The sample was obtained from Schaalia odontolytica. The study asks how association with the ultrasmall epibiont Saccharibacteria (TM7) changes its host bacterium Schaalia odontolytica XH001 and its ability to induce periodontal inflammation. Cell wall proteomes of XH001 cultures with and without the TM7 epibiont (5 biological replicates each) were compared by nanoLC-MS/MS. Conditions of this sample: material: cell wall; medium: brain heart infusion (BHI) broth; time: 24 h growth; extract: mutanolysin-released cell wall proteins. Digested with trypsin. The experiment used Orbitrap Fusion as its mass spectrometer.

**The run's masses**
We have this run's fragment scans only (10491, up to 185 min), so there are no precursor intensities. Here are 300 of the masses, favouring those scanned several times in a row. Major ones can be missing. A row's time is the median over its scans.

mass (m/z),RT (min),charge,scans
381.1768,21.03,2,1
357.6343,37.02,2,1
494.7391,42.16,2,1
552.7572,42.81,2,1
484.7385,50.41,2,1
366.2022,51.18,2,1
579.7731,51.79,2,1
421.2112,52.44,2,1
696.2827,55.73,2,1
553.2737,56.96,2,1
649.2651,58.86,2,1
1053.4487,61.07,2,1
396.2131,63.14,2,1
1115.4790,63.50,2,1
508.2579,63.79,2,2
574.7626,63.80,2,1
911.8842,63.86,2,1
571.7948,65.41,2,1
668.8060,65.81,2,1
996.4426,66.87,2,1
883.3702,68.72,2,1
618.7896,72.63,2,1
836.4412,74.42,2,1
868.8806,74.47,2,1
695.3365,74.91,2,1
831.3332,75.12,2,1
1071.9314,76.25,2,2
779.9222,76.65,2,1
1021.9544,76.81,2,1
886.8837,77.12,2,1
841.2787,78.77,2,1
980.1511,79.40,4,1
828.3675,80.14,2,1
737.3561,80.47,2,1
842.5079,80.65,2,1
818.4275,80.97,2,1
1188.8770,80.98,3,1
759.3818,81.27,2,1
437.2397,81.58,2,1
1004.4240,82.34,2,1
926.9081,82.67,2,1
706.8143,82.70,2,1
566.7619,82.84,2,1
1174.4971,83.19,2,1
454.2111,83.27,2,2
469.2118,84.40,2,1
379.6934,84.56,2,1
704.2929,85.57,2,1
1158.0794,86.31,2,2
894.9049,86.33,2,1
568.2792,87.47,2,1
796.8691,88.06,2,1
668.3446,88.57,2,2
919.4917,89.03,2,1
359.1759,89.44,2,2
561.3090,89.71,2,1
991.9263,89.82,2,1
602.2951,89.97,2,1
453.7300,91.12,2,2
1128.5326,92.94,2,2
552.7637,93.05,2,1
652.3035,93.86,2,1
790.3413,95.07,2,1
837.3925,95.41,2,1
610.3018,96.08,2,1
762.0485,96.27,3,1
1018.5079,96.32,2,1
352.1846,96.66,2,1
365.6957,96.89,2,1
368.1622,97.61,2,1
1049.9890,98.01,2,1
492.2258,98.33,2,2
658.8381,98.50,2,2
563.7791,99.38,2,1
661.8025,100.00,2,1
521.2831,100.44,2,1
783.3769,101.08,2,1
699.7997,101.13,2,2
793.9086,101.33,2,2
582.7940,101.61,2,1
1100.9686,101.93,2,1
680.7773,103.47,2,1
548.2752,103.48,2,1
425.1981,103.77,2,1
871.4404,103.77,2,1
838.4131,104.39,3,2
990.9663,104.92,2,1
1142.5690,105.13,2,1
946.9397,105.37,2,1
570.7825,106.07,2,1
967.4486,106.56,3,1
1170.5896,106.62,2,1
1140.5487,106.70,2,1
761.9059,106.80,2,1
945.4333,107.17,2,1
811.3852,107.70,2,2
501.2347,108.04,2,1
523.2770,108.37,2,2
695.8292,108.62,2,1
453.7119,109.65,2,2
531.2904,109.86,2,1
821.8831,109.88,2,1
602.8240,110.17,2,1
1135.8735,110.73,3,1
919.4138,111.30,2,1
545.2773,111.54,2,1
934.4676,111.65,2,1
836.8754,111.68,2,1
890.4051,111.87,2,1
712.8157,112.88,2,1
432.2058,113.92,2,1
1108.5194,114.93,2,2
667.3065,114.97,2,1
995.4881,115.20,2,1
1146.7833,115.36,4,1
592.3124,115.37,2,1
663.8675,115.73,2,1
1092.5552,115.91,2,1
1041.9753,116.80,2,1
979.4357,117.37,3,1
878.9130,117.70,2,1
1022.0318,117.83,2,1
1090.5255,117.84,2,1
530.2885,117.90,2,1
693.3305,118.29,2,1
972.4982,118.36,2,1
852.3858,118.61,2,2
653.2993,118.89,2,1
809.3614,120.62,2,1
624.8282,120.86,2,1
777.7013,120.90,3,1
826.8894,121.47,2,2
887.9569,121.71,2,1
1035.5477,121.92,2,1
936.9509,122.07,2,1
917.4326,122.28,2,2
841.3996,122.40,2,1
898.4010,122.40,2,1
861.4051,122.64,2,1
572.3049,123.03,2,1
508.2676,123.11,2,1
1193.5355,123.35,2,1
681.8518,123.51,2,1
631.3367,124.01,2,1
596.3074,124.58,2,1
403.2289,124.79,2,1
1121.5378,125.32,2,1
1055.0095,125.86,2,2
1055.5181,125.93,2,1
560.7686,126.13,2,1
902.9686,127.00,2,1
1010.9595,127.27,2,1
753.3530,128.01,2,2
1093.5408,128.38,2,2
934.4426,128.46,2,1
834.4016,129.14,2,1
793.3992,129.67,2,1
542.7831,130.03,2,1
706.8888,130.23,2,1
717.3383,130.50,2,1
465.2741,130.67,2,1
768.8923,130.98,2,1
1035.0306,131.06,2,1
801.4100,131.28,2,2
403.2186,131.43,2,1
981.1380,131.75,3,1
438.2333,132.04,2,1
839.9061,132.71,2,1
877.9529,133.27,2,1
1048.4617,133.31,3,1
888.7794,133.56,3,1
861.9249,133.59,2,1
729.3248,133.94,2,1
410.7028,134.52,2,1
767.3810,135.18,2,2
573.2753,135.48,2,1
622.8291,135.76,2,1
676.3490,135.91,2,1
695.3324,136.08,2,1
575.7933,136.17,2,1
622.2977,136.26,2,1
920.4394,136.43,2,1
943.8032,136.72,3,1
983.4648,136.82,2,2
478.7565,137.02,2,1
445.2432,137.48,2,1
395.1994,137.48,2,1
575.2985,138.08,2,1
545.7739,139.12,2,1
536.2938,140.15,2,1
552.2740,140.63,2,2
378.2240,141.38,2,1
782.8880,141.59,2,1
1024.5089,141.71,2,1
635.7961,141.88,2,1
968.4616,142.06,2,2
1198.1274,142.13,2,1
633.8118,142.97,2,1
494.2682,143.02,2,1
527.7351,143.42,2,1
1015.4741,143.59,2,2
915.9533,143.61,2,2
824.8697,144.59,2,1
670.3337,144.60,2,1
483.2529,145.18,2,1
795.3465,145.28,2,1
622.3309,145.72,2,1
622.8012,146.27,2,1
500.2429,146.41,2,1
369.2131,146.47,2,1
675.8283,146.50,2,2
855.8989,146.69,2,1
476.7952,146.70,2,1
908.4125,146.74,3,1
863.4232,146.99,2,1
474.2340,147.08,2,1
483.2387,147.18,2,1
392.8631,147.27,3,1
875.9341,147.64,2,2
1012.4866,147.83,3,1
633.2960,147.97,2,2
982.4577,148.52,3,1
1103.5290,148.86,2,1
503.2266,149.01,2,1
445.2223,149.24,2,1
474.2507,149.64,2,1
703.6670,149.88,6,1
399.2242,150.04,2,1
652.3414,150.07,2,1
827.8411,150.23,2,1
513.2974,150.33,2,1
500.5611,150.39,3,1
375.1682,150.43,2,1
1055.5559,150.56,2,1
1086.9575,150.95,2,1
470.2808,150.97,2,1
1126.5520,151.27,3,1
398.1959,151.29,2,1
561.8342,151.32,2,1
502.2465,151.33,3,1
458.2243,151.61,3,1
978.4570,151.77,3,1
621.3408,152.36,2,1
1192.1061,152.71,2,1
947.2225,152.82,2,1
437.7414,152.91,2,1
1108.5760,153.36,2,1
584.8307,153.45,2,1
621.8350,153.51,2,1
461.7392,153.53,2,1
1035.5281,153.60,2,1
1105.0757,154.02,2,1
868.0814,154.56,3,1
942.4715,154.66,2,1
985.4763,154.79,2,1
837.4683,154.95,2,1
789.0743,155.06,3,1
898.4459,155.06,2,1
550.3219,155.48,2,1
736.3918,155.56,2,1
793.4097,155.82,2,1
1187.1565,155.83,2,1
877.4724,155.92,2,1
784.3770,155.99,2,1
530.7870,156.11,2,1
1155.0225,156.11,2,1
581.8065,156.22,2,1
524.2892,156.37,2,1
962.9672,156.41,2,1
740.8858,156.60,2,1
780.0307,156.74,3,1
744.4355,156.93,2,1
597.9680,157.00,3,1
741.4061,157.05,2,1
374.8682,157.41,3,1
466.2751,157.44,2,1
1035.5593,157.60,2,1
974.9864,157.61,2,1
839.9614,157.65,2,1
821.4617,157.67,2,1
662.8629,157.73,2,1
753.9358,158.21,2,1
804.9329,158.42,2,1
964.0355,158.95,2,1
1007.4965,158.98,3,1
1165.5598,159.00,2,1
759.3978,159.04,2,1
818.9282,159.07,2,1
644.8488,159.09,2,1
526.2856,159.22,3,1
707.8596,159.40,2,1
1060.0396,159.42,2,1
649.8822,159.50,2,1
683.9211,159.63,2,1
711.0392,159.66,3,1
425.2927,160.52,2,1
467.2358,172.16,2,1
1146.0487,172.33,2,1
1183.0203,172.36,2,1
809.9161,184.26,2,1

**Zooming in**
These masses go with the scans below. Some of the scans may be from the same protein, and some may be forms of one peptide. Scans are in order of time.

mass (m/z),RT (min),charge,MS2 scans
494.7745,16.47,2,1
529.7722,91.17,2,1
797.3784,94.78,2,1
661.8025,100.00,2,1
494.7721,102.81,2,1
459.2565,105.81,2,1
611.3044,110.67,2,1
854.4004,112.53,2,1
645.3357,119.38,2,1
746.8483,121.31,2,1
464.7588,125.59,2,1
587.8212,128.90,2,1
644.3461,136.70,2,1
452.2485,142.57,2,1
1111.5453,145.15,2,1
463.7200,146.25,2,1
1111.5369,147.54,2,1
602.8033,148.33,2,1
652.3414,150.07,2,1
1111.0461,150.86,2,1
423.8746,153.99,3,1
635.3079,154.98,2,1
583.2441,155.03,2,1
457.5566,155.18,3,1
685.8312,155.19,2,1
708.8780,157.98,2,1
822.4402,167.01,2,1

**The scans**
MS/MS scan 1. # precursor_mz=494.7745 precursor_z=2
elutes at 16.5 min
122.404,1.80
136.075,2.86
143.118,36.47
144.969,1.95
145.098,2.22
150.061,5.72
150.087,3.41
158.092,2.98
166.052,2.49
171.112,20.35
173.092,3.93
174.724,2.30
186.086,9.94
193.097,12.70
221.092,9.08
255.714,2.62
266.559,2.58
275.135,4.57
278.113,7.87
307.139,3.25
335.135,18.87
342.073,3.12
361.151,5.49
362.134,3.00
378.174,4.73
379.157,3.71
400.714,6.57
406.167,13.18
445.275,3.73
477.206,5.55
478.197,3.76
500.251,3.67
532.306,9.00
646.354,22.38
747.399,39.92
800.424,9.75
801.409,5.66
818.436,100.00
Fragment annotation: y8 818.436 | y7 747.399 | a2 143.118 | y6 646.354 | b2 171.112 | int GQ 186.086 | y8-H2O 800.424 | y5 532.306 | y8-H2O++ 400.714 | y8-NH3 801.409 | int AT 173.092 | y4 445.275 | int GQ-CO 158.092 | int AT-CO 145.098
Leading candidate: AVATNSGQIK, probability 0.99

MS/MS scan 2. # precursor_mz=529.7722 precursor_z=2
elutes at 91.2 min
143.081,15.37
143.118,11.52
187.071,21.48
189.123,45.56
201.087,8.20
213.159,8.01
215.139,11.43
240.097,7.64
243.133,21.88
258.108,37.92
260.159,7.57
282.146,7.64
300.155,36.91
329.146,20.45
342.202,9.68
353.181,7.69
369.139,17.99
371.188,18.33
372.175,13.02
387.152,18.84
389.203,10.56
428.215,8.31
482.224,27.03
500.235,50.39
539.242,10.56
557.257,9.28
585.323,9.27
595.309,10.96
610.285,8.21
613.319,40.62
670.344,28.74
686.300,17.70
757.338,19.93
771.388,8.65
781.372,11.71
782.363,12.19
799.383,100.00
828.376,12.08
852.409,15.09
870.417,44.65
Fragment annotation: b7 799.383 | b4 500.235 | y2 189.123 | b8 870.417 | b5 613.319 | int EQ 258.108 | int LGE 300.155 | b6 670.344 | b4-H2O 482.224 | b2 243.133 | int GE 187.071 | int GEAA 329.146 | int EEQ 387.152 | y4-H2O 371.188 | int EEQ-H2O 369.139 | int AA 143.081 | b8-H2O 852.409 | b3 372.175 | b7-NH3 782.363 | b7-H2O 781.372 | a2 215.139 | b5-H2O 595.309 | y4 389.203 | a5 585.323 | a7 771.388 | y5-H2O 428.215 | int EA 201.087 | int EQ-H2O 240.097 | int LGE-H2O 282.146 | y3 260.159
Leading candidate: IEEQLGEAAV, probability 0.99

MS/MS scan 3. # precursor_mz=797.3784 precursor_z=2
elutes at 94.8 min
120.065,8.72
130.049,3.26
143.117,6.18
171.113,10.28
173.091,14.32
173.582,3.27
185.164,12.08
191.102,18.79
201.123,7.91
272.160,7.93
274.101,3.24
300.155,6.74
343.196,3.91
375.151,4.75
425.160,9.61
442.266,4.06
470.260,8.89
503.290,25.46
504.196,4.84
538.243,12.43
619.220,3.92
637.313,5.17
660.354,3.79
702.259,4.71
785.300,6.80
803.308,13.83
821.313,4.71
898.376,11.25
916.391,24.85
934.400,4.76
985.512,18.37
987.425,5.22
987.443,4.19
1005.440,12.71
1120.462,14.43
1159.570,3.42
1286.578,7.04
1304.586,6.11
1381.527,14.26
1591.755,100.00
Fragment annotation: b9-H2O 916.391 | y2 191.102 | b11 1120.462 | y2-H2O 173.091 | b8-H2O 803.308 | b10 1005.440 | y1 120.065 | y3-H2O 272.160 | b13-H2O 1286.578 | int IAD 300.155 | b13 1304.586 | b10-H2O 987.425 | b5 504.196 | b9 934.400 | b4 375.151 | b7-H2O 702.259 | b8 821.313 | b6 619.220 | y4-H2O 343.196 | y7 660.354 | b3 274.101
Leading candidate: SGETEDTTIADLAVAT, probability 0.99

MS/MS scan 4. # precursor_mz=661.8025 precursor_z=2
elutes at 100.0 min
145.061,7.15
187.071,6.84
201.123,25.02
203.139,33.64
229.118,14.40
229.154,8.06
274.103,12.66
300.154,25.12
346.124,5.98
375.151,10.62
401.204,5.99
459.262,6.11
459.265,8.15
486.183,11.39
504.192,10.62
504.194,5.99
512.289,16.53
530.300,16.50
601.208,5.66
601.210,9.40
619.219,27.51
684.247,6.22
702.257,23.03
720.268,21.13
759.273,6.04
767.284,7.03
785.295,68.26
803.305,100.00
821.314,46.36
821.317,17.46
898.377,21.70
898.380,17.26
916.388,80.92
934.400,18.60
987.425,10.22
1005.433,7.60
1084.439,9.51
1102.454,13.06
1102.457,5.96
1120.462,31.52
Against scan 3, this peptide measures about 271.15 Da lighter. Recurring here: that scan's b3, b4, b5, b6, b8, b9, b10 and b11.
Fragment annotation: b8-H2O 803.305 | b9-H2O 916.388 | y2 203.139 | b11 1120.462 | b6 619.219 | y3-H2O 300.154 | int DL-CO 201.123 | b7-H2O 702.257 | b7 720.268 | b9 934.400 | b8 821.317 | int DL 229.118 | b11-H2O 1102.454 | b3 274.103 | b5-H2O 486.183 | b4 375.151 | b10-H2O 987.425 | b6-H2O 601.210 | b10 1005.433 | b2 145.061 | int GE 187.071 | int TIAD 401.204 | b5 504.194 | int TED 346.124
Leading candidate: SGETEDTTIADLA, probability 0.99

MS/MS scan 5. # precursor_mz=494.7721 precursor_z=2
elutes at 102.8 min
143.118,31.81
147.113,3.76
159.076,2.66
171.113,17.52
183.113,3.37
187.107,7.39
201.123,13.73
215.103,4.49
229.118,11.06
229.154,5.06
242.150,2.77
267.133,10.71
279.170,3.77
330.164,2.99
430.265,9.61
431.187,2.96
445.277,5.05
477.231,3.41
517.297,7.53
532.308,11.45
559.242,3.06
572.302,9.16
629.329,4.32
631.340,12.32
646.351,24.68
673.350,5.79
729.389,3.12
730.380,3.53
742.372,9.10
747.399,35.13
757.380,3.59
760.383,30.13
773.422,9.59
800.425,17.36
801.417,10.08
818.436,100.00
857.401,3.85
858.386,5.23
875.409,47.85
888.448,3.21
Same precursor as scan 1, but 86 min later. Recurring here: that scan's b2, y4, y5, y6, y7 and y8.
Fragment annotation: y8 818.436 | y7 747.399 | a2 143.118 | y6 646.351 | b2 171.113 | y8-H2O 800.425 | y5 532.308 | y8-NH3 801.417 | y4 445.277 | y6-NH3 629.329 | y1 147.113 | y7-H2O 729.389 | b3 242.150
Leading candidate: AVATNSGQIK, probability 0.90

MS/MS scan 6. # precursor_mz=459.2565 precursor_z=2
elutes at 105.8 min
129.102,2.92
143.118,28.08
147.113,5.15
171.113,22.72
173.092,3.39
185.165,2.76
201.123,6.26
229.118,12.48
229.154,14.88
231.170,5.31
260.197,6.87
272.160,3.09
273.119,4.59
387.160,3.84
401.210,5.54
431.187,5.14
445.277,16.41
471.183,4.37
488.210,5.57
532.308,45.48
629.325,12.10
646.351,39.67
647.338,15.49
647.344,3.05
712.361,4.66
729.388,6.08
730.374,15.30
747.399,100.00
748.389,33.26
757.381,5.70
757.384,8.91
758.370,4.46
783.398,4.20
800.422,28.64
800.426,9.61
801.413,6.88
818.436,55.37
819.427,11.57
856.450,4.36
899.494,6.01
Relative to scan 5, the neutral mass is about 71.03 Da lighter. Recurring here: scan 5's y1, y4, y5, y6, y7 and y8. Shifted by that mass: that scan's b3 to 171.113 (b2 here).
Fragment annotation: y7 747.399 | y8 818.436 | y5 532.308 | y6 646.351 | a2 143.118 | b2 171.113 | y4 445.277 | y7-NH3 730.374 | y6-NH3 629.325 | y8-H2O 800.426 | y8-NH3 801.413 | y2 260.197 | y7-H2O 729.388 | y8-NH3++ 401.210 | y1 147.113 | int SGQ 273.119 | int NSGQ 387.160 | int AT 173.092 | b3 272.160 | y1-H2O 129.102
Leading candidate: VATNSGQIK, probability 0.99

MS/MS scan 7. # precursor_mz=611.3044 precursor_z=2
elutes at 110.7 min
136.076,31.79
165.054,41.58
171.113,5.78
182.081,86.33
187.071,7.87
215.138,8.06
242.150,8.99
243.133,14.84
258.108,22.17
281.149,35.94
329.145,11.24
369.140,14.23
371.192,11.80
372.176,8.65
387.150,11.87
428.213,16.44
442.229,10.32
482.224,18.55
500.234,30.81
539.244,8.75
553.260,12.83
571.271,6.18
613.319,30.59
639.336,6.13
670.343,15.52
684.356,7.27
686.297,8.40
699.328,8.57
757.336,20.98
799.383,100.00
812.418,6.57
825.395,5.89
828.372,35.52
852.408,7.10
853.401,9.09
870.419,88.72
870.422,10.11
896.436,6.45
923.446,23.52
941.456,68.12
Against scan 2, the neutral mass is about 163.06 Da heavier. Shared peaks include scan 2's b2, b3, b4, b5, b6, b7 and b8.
Fragment annotation: b7 799.383 | b8 870.419 | y1 182.081 | b9 941.456 | y2 281.149 | Y immonium 136.076 | b4 500.234 | b5 613.319 | b9-H2O 923.446 | int EQ 258.108 | b4-H2O 482.224 | int EQLG 428.213 | b6 670.343 | b2 243.133 | int EEQ-H2O 369.140 | int EEQ 387.150 | int EQL 371.192 | int GEAA 329.145 | int QL 242.150 | b3 372.176 | a2 215.138 | int GE 187.071 | b8-H2O 852.408 | int LG 171.113
Leading candidate: IEEQLGEAAVY, probability 0.99

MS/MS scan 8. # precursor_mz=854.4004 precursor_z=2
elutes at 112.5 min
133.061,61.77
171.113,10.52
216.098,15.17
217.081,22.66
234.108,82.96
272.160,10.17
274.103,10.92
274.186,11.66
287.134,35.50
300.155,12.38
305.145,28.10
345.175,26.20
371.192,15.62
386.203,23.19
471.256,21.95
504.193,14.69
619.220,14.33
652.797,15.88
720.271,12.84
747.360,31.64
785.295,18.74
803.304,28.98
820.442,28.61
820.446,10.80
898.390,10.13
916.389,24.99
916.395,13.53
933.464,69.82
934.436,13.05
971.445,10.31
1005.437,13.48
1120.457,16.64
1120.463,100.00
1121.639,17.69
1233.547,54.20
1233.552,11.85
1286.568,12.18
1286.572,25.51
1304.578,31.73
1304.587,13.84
Relative to scan 3, this peptide measures about 114.04 Da heavier. Recurring here: that scan's b3, b5, b6, b10, b11 and b13. Moved by the same mass: that scan's y1 to 234.108 (y2 here), y2 to 305.145 (y3 here).
Fragment annotation: b11 1120.463 | y2 234.108 | y1 133.061 | b12 1233.547 | y3-H2O 287.134 | b8-H2O 803.304 | y3 305.145 | b13-H2O 1286.572 | b9-H2O 916.389 | y4-H2O 386.203 | y2-NH3 217.081 | int ADLA 371.192 | y2-H2O 216.098 | b5 504.193 | b6 619.220 | b13 1304.587 | b10 1005.437 | b7 720.271 | int IAD 300.155 | b3 274.103 | int AV 171.113 | int VAT 272.160
Leading candidate: SGETEDTTIADLAVATN, probability 0.99

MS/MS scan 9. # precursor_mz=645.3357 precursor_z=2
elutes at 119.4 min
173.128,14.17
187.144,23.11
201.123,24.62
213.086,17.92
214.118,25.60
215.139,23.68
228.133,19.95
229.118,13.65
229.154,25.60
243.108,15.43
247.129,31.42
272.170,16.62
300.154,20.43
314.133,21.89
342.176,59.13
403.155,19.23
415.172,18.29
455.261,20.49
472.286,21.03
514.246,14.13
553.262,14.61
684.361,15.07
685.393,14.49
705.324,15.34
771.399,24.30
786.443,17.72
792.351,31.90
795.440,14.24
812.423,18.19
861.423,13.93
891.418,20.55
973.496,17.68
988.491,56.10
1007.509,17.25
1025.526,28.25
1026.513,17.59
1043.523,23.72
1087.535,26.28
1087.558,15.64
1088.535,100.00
Fragment annotation: b3 342.176 | y2 247.129 | b10-H2O 1025.526 | b2 214.118 | b4 455.261 | b10-NH3 1026.513 | b8-H2O 795.440 | y2-H2O 229.118
Leading candidate: VNQIGSLTETLD, probability 0.75

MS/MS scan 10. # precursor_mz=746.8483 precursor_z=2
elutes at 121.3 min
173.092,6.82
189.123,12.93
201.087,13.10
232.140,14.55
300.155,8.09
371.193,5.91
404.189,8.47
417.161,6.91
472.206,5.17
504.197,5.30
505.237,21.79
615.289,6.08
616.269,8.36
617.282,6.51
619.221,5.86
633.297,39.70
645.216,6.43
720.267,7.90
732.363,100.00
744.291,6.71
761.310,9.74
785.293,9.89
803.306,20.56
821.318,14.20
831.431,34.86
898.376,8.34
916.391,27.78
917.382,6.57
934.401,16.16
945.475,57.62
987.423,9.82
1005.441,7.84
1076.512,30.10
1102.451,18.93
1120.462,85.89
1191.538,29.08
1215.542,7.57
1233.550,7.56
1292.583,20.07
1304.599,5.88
Compared with scan 3, the neutral mass is about 101.06 Da lighter. The peaks in common include that scan's b5, b6, b8, b9, b10, b11 and b13.
Fragment annotation: b11 1120.462 | b9-H2O 916.391 | b8-H2O 803.306 | b11-H2O 1102.451 | b9 934.401 | b8 821.318 | y2 189.123 | b10-H2O 987.423 | int IAD 300.155 | b7 720.267 | b10 1005.441 | b12-H2O 1215.542 | b12 1233.550 | int GETE 417.161 | int ADLA 371.193 | b13 1304.599 | b6 619.221 | b5 504.197
Leading candidate: SGETEDTTIADLAVA, probability 0.90

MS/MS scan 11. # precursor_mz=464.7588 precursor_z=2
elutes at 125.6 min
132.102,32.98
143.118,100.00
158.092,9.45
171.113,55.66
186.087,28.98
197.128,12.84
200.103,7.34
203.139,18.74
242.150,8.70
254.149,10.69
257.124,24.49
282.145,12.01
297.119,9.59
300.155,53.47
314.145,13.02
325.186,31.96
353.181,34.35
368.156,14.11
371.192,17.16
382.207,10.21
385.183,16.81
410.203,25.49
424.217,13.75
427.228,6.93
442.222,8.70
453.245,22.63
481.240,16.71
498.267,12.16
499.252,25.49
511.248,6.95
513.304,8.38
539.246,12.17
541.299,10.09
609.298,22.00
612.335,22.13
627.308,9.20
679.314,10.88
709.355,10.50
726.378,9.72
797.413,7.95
Fragment annotation: a2 143.118 | b2 171.113 | b3 300.155 | y1 132.102 | int AN 186.087 | y6-NH3 499.252 | int AAN 257.124 | b7 612.335 | y2 203.139 | y4-NH3 371.192 | int GAAN 314.145 | b3-H2O 282.145 | b8-NH3 709.355 | b6 541.299 | b8 726.378 | int AN-CO 158.092 | int LGA 242.150 | a6 513.304 | b9 797.413 | int GAA 200.103
Leading candidate: GIELGAANAL, probability 0.99

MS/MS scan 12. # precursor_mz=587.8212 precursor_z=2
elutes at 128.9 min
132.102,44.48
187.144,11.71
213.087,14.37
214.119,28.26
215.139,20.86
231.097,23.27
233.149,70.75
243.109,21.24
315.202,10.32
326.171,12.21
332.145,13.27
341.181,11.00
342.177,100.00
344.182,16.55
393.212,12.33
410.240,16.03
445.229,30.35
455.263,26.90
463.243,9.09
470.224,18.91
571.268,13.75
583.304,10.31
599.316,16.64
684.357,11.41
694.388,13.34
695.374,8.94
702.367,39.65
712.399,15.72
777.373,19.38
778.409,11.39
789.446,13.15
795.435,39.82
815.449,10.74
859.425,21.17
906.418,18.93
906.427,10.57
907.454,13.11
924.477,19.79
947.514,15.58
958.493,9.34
Fragment annotation: b3 342.177 | y2 233.149 | y1 132.102 | b8-H2O 795.435 | y7-H2O 702.367 | y4-H2O 445.229 | b2 214.119 | b4 455.263 | int TE 231.097 | int NQ 243.109 | y2-H2O 215.139 | b9-H2O 924.477 | b6 599.316 | y3-H2O 344.182 | b7 712.399 | int TE-H2O 213.087 | b7-H2O 694.388 | int TET 332.145 | y8-H2O 815.449 | y4 463.243 | b7-NH3 695.374
Leading candidate: VNQIGSLTETL, probability 0.99

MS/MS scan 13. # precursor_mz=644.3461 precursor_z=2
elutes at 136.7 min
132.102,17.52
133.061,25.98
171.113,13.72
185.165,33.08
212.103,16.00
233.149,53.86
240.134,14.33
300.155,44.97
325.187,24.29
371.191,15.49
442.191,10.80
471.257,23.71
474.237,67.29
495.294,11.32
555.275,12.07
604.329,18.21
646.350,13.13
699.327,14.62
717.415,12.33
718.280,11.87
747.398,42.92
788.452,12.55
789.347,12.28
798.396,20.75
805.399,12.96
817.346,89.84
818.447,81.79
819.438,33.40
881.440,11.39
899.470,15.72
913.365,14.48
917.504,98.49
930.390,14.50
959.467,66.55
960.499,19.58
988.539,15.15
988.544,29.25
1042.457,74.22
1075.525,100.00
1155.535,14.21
Fragment annotation: y9 917.504 | b3 300.155 | y7 747.398 | y10 988.544 | b4 371.191 | y6 646.350
Leading candidate: ADLAVATNSGQIK, probability 0.85

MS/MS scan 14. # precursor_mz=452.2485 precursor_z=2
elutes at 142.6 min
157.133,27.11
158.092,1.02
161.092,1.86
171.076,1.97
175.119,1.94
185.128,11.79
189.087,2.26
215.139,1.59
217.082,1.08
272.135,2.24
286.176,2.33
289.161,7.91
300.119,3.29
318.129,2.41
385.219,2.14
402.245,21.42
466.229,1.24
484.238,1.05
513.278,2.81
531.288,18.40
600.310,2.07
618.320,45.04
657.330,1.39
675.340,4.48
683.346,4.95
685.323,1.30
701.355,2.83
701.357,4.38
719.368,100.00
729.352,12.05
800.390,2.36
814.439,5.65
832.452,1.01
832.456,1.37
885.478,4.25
Fragment annotation: y7 719.368 | y6 618.320 | a2 157.133 | y4 402.245 | y5 531.288 | b2 185.128 | y3 289.161 | y8-H2O 814.439 | y7-H2O 701.357 | int TSE-H2O 300.119 | y5-H2O 513.278 | int TSE 318.129 | b3 286.176 | int TS 189.087 | y3-NH3 272.135 | y4-NH3 385.219 | y6-H2O 600.310 | int TS-H2O 171.076 | y1 175.119 | int TS-CO 161.092 | int LT 215.139 | int SE 217.082 | b5-H2O 484.238 | y1-NH3 158.092 | y8 832.452
Leading candidate: ALTSEIGGR, probability 0.99

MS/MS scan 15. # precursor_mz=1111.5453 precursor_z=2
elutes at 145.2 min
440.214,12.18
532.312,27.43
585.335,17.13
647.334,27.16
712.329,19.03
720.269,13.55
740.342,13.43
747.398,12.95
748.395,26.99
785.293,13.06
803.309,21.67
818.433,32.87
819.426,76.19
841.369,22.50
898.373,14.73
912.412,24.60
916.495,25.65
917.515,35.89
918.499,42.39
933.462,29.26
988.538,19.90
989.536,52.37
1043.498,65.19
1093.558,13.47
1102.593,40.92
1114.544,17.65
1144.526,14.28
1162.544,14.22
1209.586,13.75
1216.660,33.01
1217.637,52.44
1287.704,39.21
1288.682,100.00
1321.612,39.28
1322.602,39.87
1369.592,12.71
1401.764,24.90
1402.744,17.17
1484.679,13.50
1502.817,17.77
Relative to scan 8, the neutral mass is about 514.29 Da heavier. Recurring here: scan 8's b7. Shifted by that mass: that scan's y2 to 748.395 (y7 here), y3 to 819.426 (y8 here).
Fragment annotation: y13 1288.682 | y8 819.426 | y12 1217.637 | y10 989.536 | y9 918.499 | y11 1102.593 | y5 532.312 | y6 647.334 | y7 748.395 | y14 1401.764 | b8-H2O 803.309 | y15 1502.817 | b7 720.269
Leading candidate: SGETEDTTIADLAVATN[Deamidated]SGQIK, probability 0.90

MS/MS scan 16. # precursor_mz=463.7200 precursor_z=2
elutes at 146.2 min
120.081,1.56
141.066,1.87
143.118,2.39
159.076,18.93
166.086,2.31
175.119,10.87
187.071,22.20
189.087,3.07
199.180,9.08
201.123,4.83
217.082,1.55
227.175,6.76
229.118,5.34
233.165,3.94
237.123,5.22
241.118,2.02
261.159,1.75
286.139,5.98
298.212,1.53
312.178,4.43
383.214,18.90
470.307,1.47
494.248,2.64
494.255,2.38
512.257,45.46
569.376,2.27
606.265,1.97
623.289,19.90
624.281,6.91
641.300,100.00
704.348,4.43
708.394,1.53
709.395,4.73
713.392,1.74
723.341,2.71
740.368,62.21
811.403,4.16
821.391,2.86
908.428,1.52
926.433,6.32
Fragment annotation: y5 641.300 | y6 740.368 | y4 512.257 | b2 187.071 | y5-H2O 623.289 | a2 159.076 | y3 383.214 | y1 175.119 | p 926.433 | b3 286.139 | int VE 229.118 | int VE-CO 201.123 | y2 312.178 | y7 811.403 | y6-NH3 723.341 | y4-H2O 494.248
Leading candidate: DAVEEAHR, probability 0.99

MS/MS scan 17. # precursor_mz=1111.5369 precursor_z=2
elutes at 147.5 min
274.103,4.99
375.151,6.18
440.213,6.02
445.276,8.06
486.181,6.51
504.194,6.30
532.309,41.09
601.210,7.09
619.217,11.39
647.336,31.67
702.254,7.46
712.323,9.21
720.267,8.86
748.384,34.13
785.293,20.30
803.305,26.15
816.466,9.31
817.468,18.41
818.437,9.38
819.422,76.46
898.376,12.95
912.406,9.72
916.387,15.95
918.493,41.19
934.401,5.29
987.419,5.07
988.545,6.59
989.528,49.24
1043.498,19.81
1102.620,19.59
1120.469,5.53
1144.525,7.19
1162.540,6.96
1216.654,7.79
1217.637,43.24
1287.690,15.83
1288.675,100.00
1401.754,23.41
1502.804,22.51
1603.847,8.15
The same precursor as scan 15, but 2 min later. Recurring here: that scan's y7, y8, y9, y10, y12, y13, y14 and y15.
Fragment annotation: y13 1288.675 | y8 819.422 | y10 989.528 | y12 1217.637 | y9 918.493 | y5 532.309 | y7 748.384 | y6 647.336 | b8-H2O 803.305 | y14 1401.754 | y15 1502.804 | y11 1102.620 | b9-H2O 916.387 | b6 619.217 | b7 720.267 | y16 1603.847 | y4 445.276 | b7-H2O 702.254 | b6-H2O 601.210 | b5-H2O 486.181 | b5 504.194 | b4 375.151 | b11 1120.469 | b9 934.401 | b10-H2O 987.419 | b3 274.103
Leading candidate: SGETEDTTIADLAVATN[Deamidated]SGQIK, probability 0.99

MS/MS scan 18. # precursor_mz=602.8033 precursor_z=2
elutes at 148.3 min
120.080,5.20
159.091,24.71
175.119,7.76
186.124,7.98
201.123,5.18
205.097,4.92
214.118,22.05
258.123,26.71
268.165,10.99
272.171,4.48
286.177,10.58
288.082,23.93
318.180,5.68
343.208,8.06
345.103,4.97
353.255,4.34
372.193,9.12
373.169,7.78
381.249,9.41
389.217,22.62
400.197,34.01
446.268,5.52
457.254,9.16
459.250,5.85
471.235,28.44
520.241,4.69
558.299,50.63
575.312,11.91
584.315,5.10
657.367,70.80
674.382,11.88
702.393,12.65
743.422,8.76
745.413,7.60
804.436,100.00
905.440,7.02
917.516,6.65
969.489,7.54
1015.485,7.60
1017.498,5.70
Fragment annotation: y7 804.436 | y6 657.367 | y5 558.299 | b3 288.082 | y4 457.254 | y3 343.208 | y1 175.119 | y8 917.516 | F immonium 120.080 | int VT 201.123
Leading candidate: GDDLFVTNPAR, probability 0.99

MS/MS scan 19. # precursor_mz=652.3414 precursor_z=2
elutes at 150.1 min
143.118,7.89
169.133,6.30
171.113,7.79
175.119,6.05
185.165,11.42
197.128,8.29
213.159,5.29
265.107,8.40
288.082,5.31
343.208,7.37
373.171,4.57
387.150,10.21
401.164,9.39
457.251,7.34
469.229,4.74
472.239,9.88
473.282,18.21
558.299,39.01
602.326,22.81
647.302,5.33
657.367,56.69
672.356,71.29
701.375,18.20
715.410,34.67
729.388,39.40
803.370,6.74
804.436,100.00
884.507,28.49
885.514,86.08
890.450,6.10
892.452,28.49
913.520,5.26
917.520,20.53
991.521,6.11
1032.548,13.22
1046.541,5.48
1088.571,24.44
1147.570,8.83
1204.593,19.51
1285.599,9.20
Relative to scan 18, the neutral mass is about 99.08 Da heavier. Shared peaks include scan 18's y1, y3, y4, y5, y6, y7 and y8. Shifted by that mass: that scan's b3 to 387.150 (b4 here).
Fragment annotation: y7 804.436 | y6 657.367 | y5 558.299 | y8 917.520 | y11 1204.593 | y9 1032.548 | b4 387.150 | int GDDL 401.164 | y10 1147.570 | y3 343.208 | y4 457.251 | y1 175.119 | b6 647.302 | int GDD 288.082
Leading candidate: VGDDLFVTNPAR, probability 0.90

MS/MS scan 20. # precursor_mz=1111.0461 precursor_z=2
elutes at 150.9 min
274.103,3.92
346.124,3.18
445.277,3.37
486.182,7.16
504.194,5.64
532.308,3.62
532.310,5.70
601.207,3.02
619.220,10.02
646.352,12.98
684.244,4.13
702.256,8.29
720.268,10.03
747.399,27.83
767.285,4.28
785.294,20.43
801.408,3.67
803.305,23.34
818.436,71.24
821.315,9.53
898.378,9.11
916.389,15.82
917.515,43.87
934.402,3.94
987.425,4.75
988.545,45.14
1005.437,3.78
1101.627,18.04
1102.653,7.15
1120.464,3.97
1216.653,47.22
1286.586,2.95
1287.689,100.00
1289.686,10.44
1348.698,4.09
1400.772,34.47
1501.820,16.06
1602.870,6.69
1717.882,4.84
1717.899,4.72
Against scan 17, this peptide measures about 0.98 Da lighter. Recurring here: that scan's b3, b5, b6, b7, b9, b11, y4 and y5. Shifted by that mass: scan 17's y6 to 646.352, y7 to 747.399, y8 to 818.436, y10 to 988.545, y11 to 1101.627.
Fragment annotation: y13 1287.689 | y8 818.436 | y12 1216.653 | y10 988.545 | y14 1400.772 | y7 747.399 | b8-H2O 803.305 | y11 1101.627 | y15 1501.820 | b9-H2O 916.389 | y6 646.352 | b7 720.268 | b6 619.220 | b8 821.315 | b7-H2O 702.256 | b5-H2O 486.182 | y16 1602.870 | b5 504.194 | b10-H2O 987.425 | y17 1717.899 | b11 1120.464 | b9 934.402 | b3 274.103 | b10 1005.437 | y8-NH3 801.408 | y5 532.308 | y4 445.277 | int TED 346.124 | b6-H2O 601.207 | b13-H2O 1286.586
Leading candidate: SGETEDTTIADLAVATNSGQIK, probability 0.99

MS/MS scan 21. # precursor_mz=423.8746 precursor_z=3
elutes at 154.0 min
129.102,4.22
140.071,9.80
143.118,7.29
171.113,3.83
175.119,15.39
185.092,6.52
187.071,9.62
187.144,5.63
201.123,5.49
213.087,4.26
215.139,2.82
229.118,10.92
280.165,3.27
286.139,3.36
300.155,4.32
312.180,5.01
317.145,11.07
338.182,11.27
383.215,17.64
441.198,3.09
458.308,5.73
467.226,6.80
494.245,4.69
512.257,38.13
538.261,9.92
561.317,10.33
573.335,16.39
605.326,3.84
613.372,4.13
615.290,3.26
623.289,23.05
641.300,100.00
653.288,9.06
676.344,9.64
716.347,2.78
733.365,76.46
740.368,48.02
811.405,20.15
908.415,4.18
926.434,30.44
Against scan 16, this peptide measures about 343.18 Da heavier. Recurring here: scan 16's y1, y2, y3, y4, y5, y6 and y7.
Fragment annotation: y5 641.300 | y6 740.368 | y4 512.257 | y8 926.434 | y5-H2O 623.289 | y7 811.405 | y3 383.215 | y1 175.119 | int LD 229.118 | int DA 187.071 | int AV-CO 143.118 | int TL-CO 187.144 | int LD-CO 201.123 | y2 312.180 | y4-H2O 494.245 | int LDA 300.155 | b2-H2O 213.087 | y8-H2O 908.415 | int AV 171.113 | int DAV 286.139 | b4-H2O 441.198 | int TL 215.139
Leading candidate: ETLDAVEEAHR, probability 0.99

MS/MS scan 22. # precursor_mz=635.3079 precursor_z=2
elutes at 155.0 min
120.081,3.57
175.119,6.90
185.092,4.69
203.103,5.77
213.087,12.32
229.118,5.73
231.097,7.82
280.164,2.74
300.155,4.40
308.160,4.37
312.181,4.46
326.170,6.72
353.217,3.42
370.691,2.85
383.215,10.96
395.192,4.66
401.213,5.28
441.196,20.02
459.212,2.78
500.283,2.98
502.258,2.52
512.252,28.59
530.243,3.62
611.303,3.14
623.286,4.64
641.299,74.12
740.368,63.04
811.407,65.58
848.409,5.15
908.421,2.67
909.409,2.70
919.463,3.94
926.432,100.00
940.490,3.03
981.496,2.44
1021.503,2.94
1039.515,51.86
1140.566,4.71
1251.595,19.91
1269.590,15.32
Same neutral mass as scan 21, at another charge. Recurring here: that scan's y1, y2, y3, y4, y5, y6, y7 and y8.
Fragment annotation: y8 926.432 | y5 641.299 | y7 811.407 | y6 740.368 | y9 1039.515 | y4 512.252 | b4-H2O 441.196 | b2-H2O 213.087 | y3 383.215 | b2 231.097 | y1 175.119 | b3-H2O 326.170 | a2 203.103 | int LD 229.118 | y10 1140.566 | y5-H2O 623.286 | y2 312.181 | int LDA 300.155 | b5 530.243 | b6-H2O 611.303 | y9-H2O 1021.503 | y6++ 370.691 | b4 459.212 | y8-NH3 909.409 | y8-H2O 908.421
Leading candidate: ETLDAVEEAHR, probability 0.99

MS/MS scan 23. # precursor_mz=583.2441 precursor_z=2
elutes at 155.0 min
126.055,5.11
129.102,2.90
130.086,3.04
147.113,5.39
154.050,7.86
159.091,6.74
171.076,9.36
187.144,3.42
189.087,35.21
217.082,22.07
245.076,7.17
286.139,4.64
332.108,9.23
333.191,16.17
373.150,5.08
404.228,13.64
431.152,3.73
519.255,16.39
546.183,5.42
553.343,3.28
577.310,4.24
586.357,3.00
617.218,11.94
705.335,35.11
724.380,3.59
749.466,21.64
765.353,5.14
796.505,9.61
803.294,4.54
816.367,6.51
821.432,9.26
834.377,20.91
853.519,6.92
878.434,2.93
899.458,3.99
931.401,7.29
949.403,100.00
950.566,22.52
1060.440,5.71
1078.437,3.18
Fragment annotation: y7 949.403 | a2 189.087 | y5 705.335 | b2 217.082 | y6 834.377 | y4 519.255 | y2 333.191 | y3 404.228 | b3 332.108 | y7-H2O 931.401 | int ED 245.076 | W immonium 159.091 | y6-H2O 816.367 | y8-H2O 1060.440 | int DEWD 546.183 | y1 147.113 | int WDA 373.150 | int DEW 431.152 | y8 1078.437 | y1-NH3 130.086 | y1-H2O 129.102
Leading candidate: SEDEWDAWK, probability 0.99

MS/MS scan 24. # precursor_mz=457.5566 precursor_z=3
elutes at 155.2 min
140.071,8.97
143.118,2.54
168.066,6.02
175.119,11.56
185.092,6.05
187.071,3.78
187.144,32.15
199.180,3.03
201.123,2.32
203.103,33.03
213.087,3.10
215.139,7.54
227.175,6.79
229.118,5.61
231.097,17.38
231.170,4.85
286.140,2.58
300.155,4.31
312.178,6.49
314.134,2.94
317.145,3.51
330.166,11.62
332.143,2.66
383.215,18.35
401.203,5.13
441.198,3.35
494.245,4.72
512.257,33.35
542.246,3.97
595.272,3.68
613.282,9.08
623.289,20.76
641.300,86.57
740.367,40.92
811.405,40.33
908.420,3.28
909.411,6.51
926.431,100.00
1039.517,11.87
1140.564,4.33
Against scan 21, the neutral mass is about 101.05 Da heavier. Shared peaks include scan 21's y1, y2, y3, y4, y5, y6, y7 and y8.
Fragment annotation: y8 926.431 | y5 641.300 | y6 740.367 | y7 811.405 | y4 512.257 | a2 203.103 | int TL-CO 187.144 | y5-H2O 623.289 | y3 383.215 | b2 231.097 | y9 1039.517 | int TLD 330.166 | y1 175.119 | b6-H2O 613.282 | int TL 215.139 | y8-NH3 909.411 | y2 312.178 | int LD 229.118 | int TLDA 401.203 | y4-H2O 494.245 | y10 1140.564 | int LDA 300.155 | b5-H2O 542.246 | int DA 187.071 | y8-H2O 908.420 | b2-H2O 213.087 | b3-H2O 314.134 | b3 332.143 | int DAV 286.140 | int LD-CO 201.123
Leading candidate: TETLDAVEEAHR, probability 0.99

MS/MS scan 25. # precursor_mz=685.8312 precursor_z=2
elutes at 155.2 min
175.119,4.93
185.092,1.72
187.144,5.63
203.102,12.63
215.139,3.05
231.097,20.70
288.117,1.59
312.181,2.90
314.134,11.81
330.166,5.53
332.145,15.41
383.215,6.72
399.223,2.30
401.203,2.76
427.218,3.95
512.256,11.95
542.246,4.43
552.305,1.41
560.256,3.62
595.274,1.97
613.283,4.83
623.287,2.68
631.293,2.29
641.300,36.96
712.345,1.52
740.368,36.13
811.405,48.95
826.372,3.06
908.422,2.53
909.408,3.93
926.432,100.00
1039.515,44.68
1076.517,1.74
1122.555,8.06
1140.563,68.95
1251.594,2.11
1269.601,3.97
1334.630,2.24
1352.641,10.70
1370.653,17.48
The same neutral mass as scan 24, in a different charge state and at about the same time. Recurring here: that scan's y3, y4, y5, y6, y7, y8, y9 and y10.
Fragment annotation: y8 926.432 | y10 1140.563 | y7 811.405 | y9 1039.515 | y5 641.300 | y6 740.368 | b2 231.097 | p 1370.653 | b3 332.145 | a2 203.102 | y4 512.256 | b3-H2O 314.134 | y10-H2O 1122.555 | y3 383.215 | int TL-CO 187.144 | int TLD 330.166 | y1 175.119 | b6-H2O 613.283 | b5-H2O 542.246 | y11 1269.601 | b4-H2O 427.218 | y8-NH3 909.408 | b5 560.256 | int TL 215.139 | y2 312.181 | int TLDA 401.203 | y5-H2O 623.287 | y8-H2O 908.422 | int LDAV 399.223 | b6 631.293 | y11-H2O 1251.594 | b7-H2O 712.345
Leading candidate: TETLDAVEEAHR, probability 0.99

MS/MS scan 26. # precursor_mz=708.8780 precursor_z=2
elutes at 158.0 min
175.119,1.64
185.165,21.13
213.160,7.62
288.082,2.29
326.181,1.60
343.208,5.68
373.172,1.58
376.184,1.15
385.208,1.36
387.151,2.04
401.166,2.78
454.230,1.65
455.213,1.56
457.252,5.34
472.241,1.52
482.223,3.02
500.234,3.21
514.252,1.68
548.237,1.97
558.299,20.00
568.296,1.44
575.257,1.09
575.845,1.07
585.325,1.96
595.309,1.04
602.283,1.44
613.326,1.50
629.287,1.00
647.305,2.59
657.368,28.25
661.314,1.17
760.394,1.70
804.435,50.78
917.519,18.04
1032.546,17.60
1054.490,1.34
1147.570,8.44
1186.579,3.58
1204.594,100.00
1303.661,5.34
Against scan 19, this peptide measures about 113.07 Da heavier. Shared peaks include that scan's y4, y5, y6, y7, y8, y9, y10 and y11. Shifted by that mass: that scan's b4 to 500.234 (b5 here).
Fragment annotation: y11 1204.594 | y7 804.435 | y6 657.368 | a2 185.165 | y5 558.299 | y8 917.519 | y9 1032.546 | y10 1147.570 | b2 213.160 | y3 343.208 | y12 1303.661 | y4 457.252 | y11-H2O 1186.579 | b5 500.234 | b5-H2O 482.223 | int GDDL 401.166 | int GDD 288.082 | int VGDD 387.151 | b7 760.394 | y1 175.119 | y3-NH3 326.181 | a5 472.241 | b4 385.208 | int DLF 376.184 | b6-H2O 595.309
Leading candidate: LVGDDLFVTNPAR, probability 0.99

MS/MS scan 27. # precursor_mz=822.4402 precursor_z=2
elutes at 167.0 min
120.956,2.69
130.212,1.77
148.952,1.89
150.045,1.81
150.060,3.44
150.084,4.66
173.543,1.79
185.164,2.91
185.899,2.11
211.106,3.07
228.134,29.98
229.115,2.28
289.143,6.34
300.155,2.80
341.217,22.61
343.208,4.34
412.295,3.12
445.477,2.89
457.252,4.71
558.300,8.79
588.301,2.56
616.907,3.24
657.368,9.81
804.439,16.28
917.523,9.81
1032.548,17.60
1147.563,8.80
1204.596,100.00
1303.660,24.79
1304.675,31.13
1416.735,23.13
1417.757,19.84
Compared with scan 26, the neutral mass is about 227.12 Da heavier. The peaks in common include scan 26's y5, y6, y7, y8, y9, y10, y11 and y12.
Fragment annotation: y11 1204.596 | y12 13C 1304.675 | b2 228.134 | y12 1303.660 | y13 1416.735 | b3 341.217 | y9 1032.548 | y7 804.439 | y8 917.523 | y6 657.368 | y10 1147.563 | y5 558.300 | y4 457.252 | y3 343.208 | b2-NH3 211.106
Leading candidate: VQLVGDDLFVTNPAR, probability 0.99

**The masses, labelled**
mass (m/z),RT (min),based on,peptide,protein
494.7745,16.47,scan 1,AVATNSGQIK,eno
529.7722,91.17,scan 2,IEEQLGEAAV,eno
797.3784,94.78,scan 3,SGETEDTTIADLAVAT,eno
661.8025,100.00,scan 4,SGETEDTTIADLA,eno
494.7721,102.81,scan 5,AVATNSGQIK,eno
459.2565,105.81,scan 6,VATNSGQIK,eno
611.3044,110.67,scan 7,IEEQLGEAAVY,eno
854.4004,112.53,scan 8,SGETEDTTIADLAVATN,eno
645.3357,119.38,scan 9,VNQIGSLTETLD (uncertain),"eno, if the peptide is right"
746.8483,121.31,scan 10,SGETEDTTIADLAVA,eno
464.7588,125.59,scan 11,GIELGAANAL,eno
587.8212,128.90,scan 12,VNQIGSLTETL,eno
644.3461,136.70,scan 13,ADLAVATNSGQIK,eno
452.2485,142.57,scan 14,ALTSEIGGR,eno
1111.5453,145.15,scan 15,SGETEDTTIADLAVATN[Deamidated]SGQIK,eno
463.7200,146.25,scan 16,DAVEEAHR,eno
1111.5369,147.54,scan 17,SGETEDTTIADLAVATN[Deamidated]SGQIK,eno
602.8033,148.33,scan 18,GDDLFVTNPAR,eno
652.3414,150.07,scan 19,VGDDLFVTNPAR,eno
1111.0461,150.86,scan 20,SGETEDTTIADLAVATNSGQIK,eno
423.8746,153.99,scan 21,ETLDAVEEAHR,eno
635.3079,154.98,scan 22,ETLDAVEEAHR,eno
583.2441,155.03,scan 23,SEDEWDAWK,eno
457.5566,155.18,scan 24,TETLDAVEEAHR,eno
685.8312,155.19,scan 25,TETLDAVEEAHR,eno
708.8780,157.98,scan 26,LVGDDLFVTNPAR,eno
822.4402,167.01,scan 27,VQLVGDDLFVTNPAR,eno

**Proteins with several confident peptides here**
- Scans 1, 2, 3, 4, 5, 6, 7, 8, 10, 11, 12, 13, 14, 15, 16, 17, 18, 19, 20, 21, 22, 23, 24, 25, 26 and 27: 21 peptides of Enolase (eno, A0A2I1HYN2). These scans cover residues 308-340, 344-353, 357-375, 386-407 and 426-436 of its 446 residues. Scan 9 may belong here too.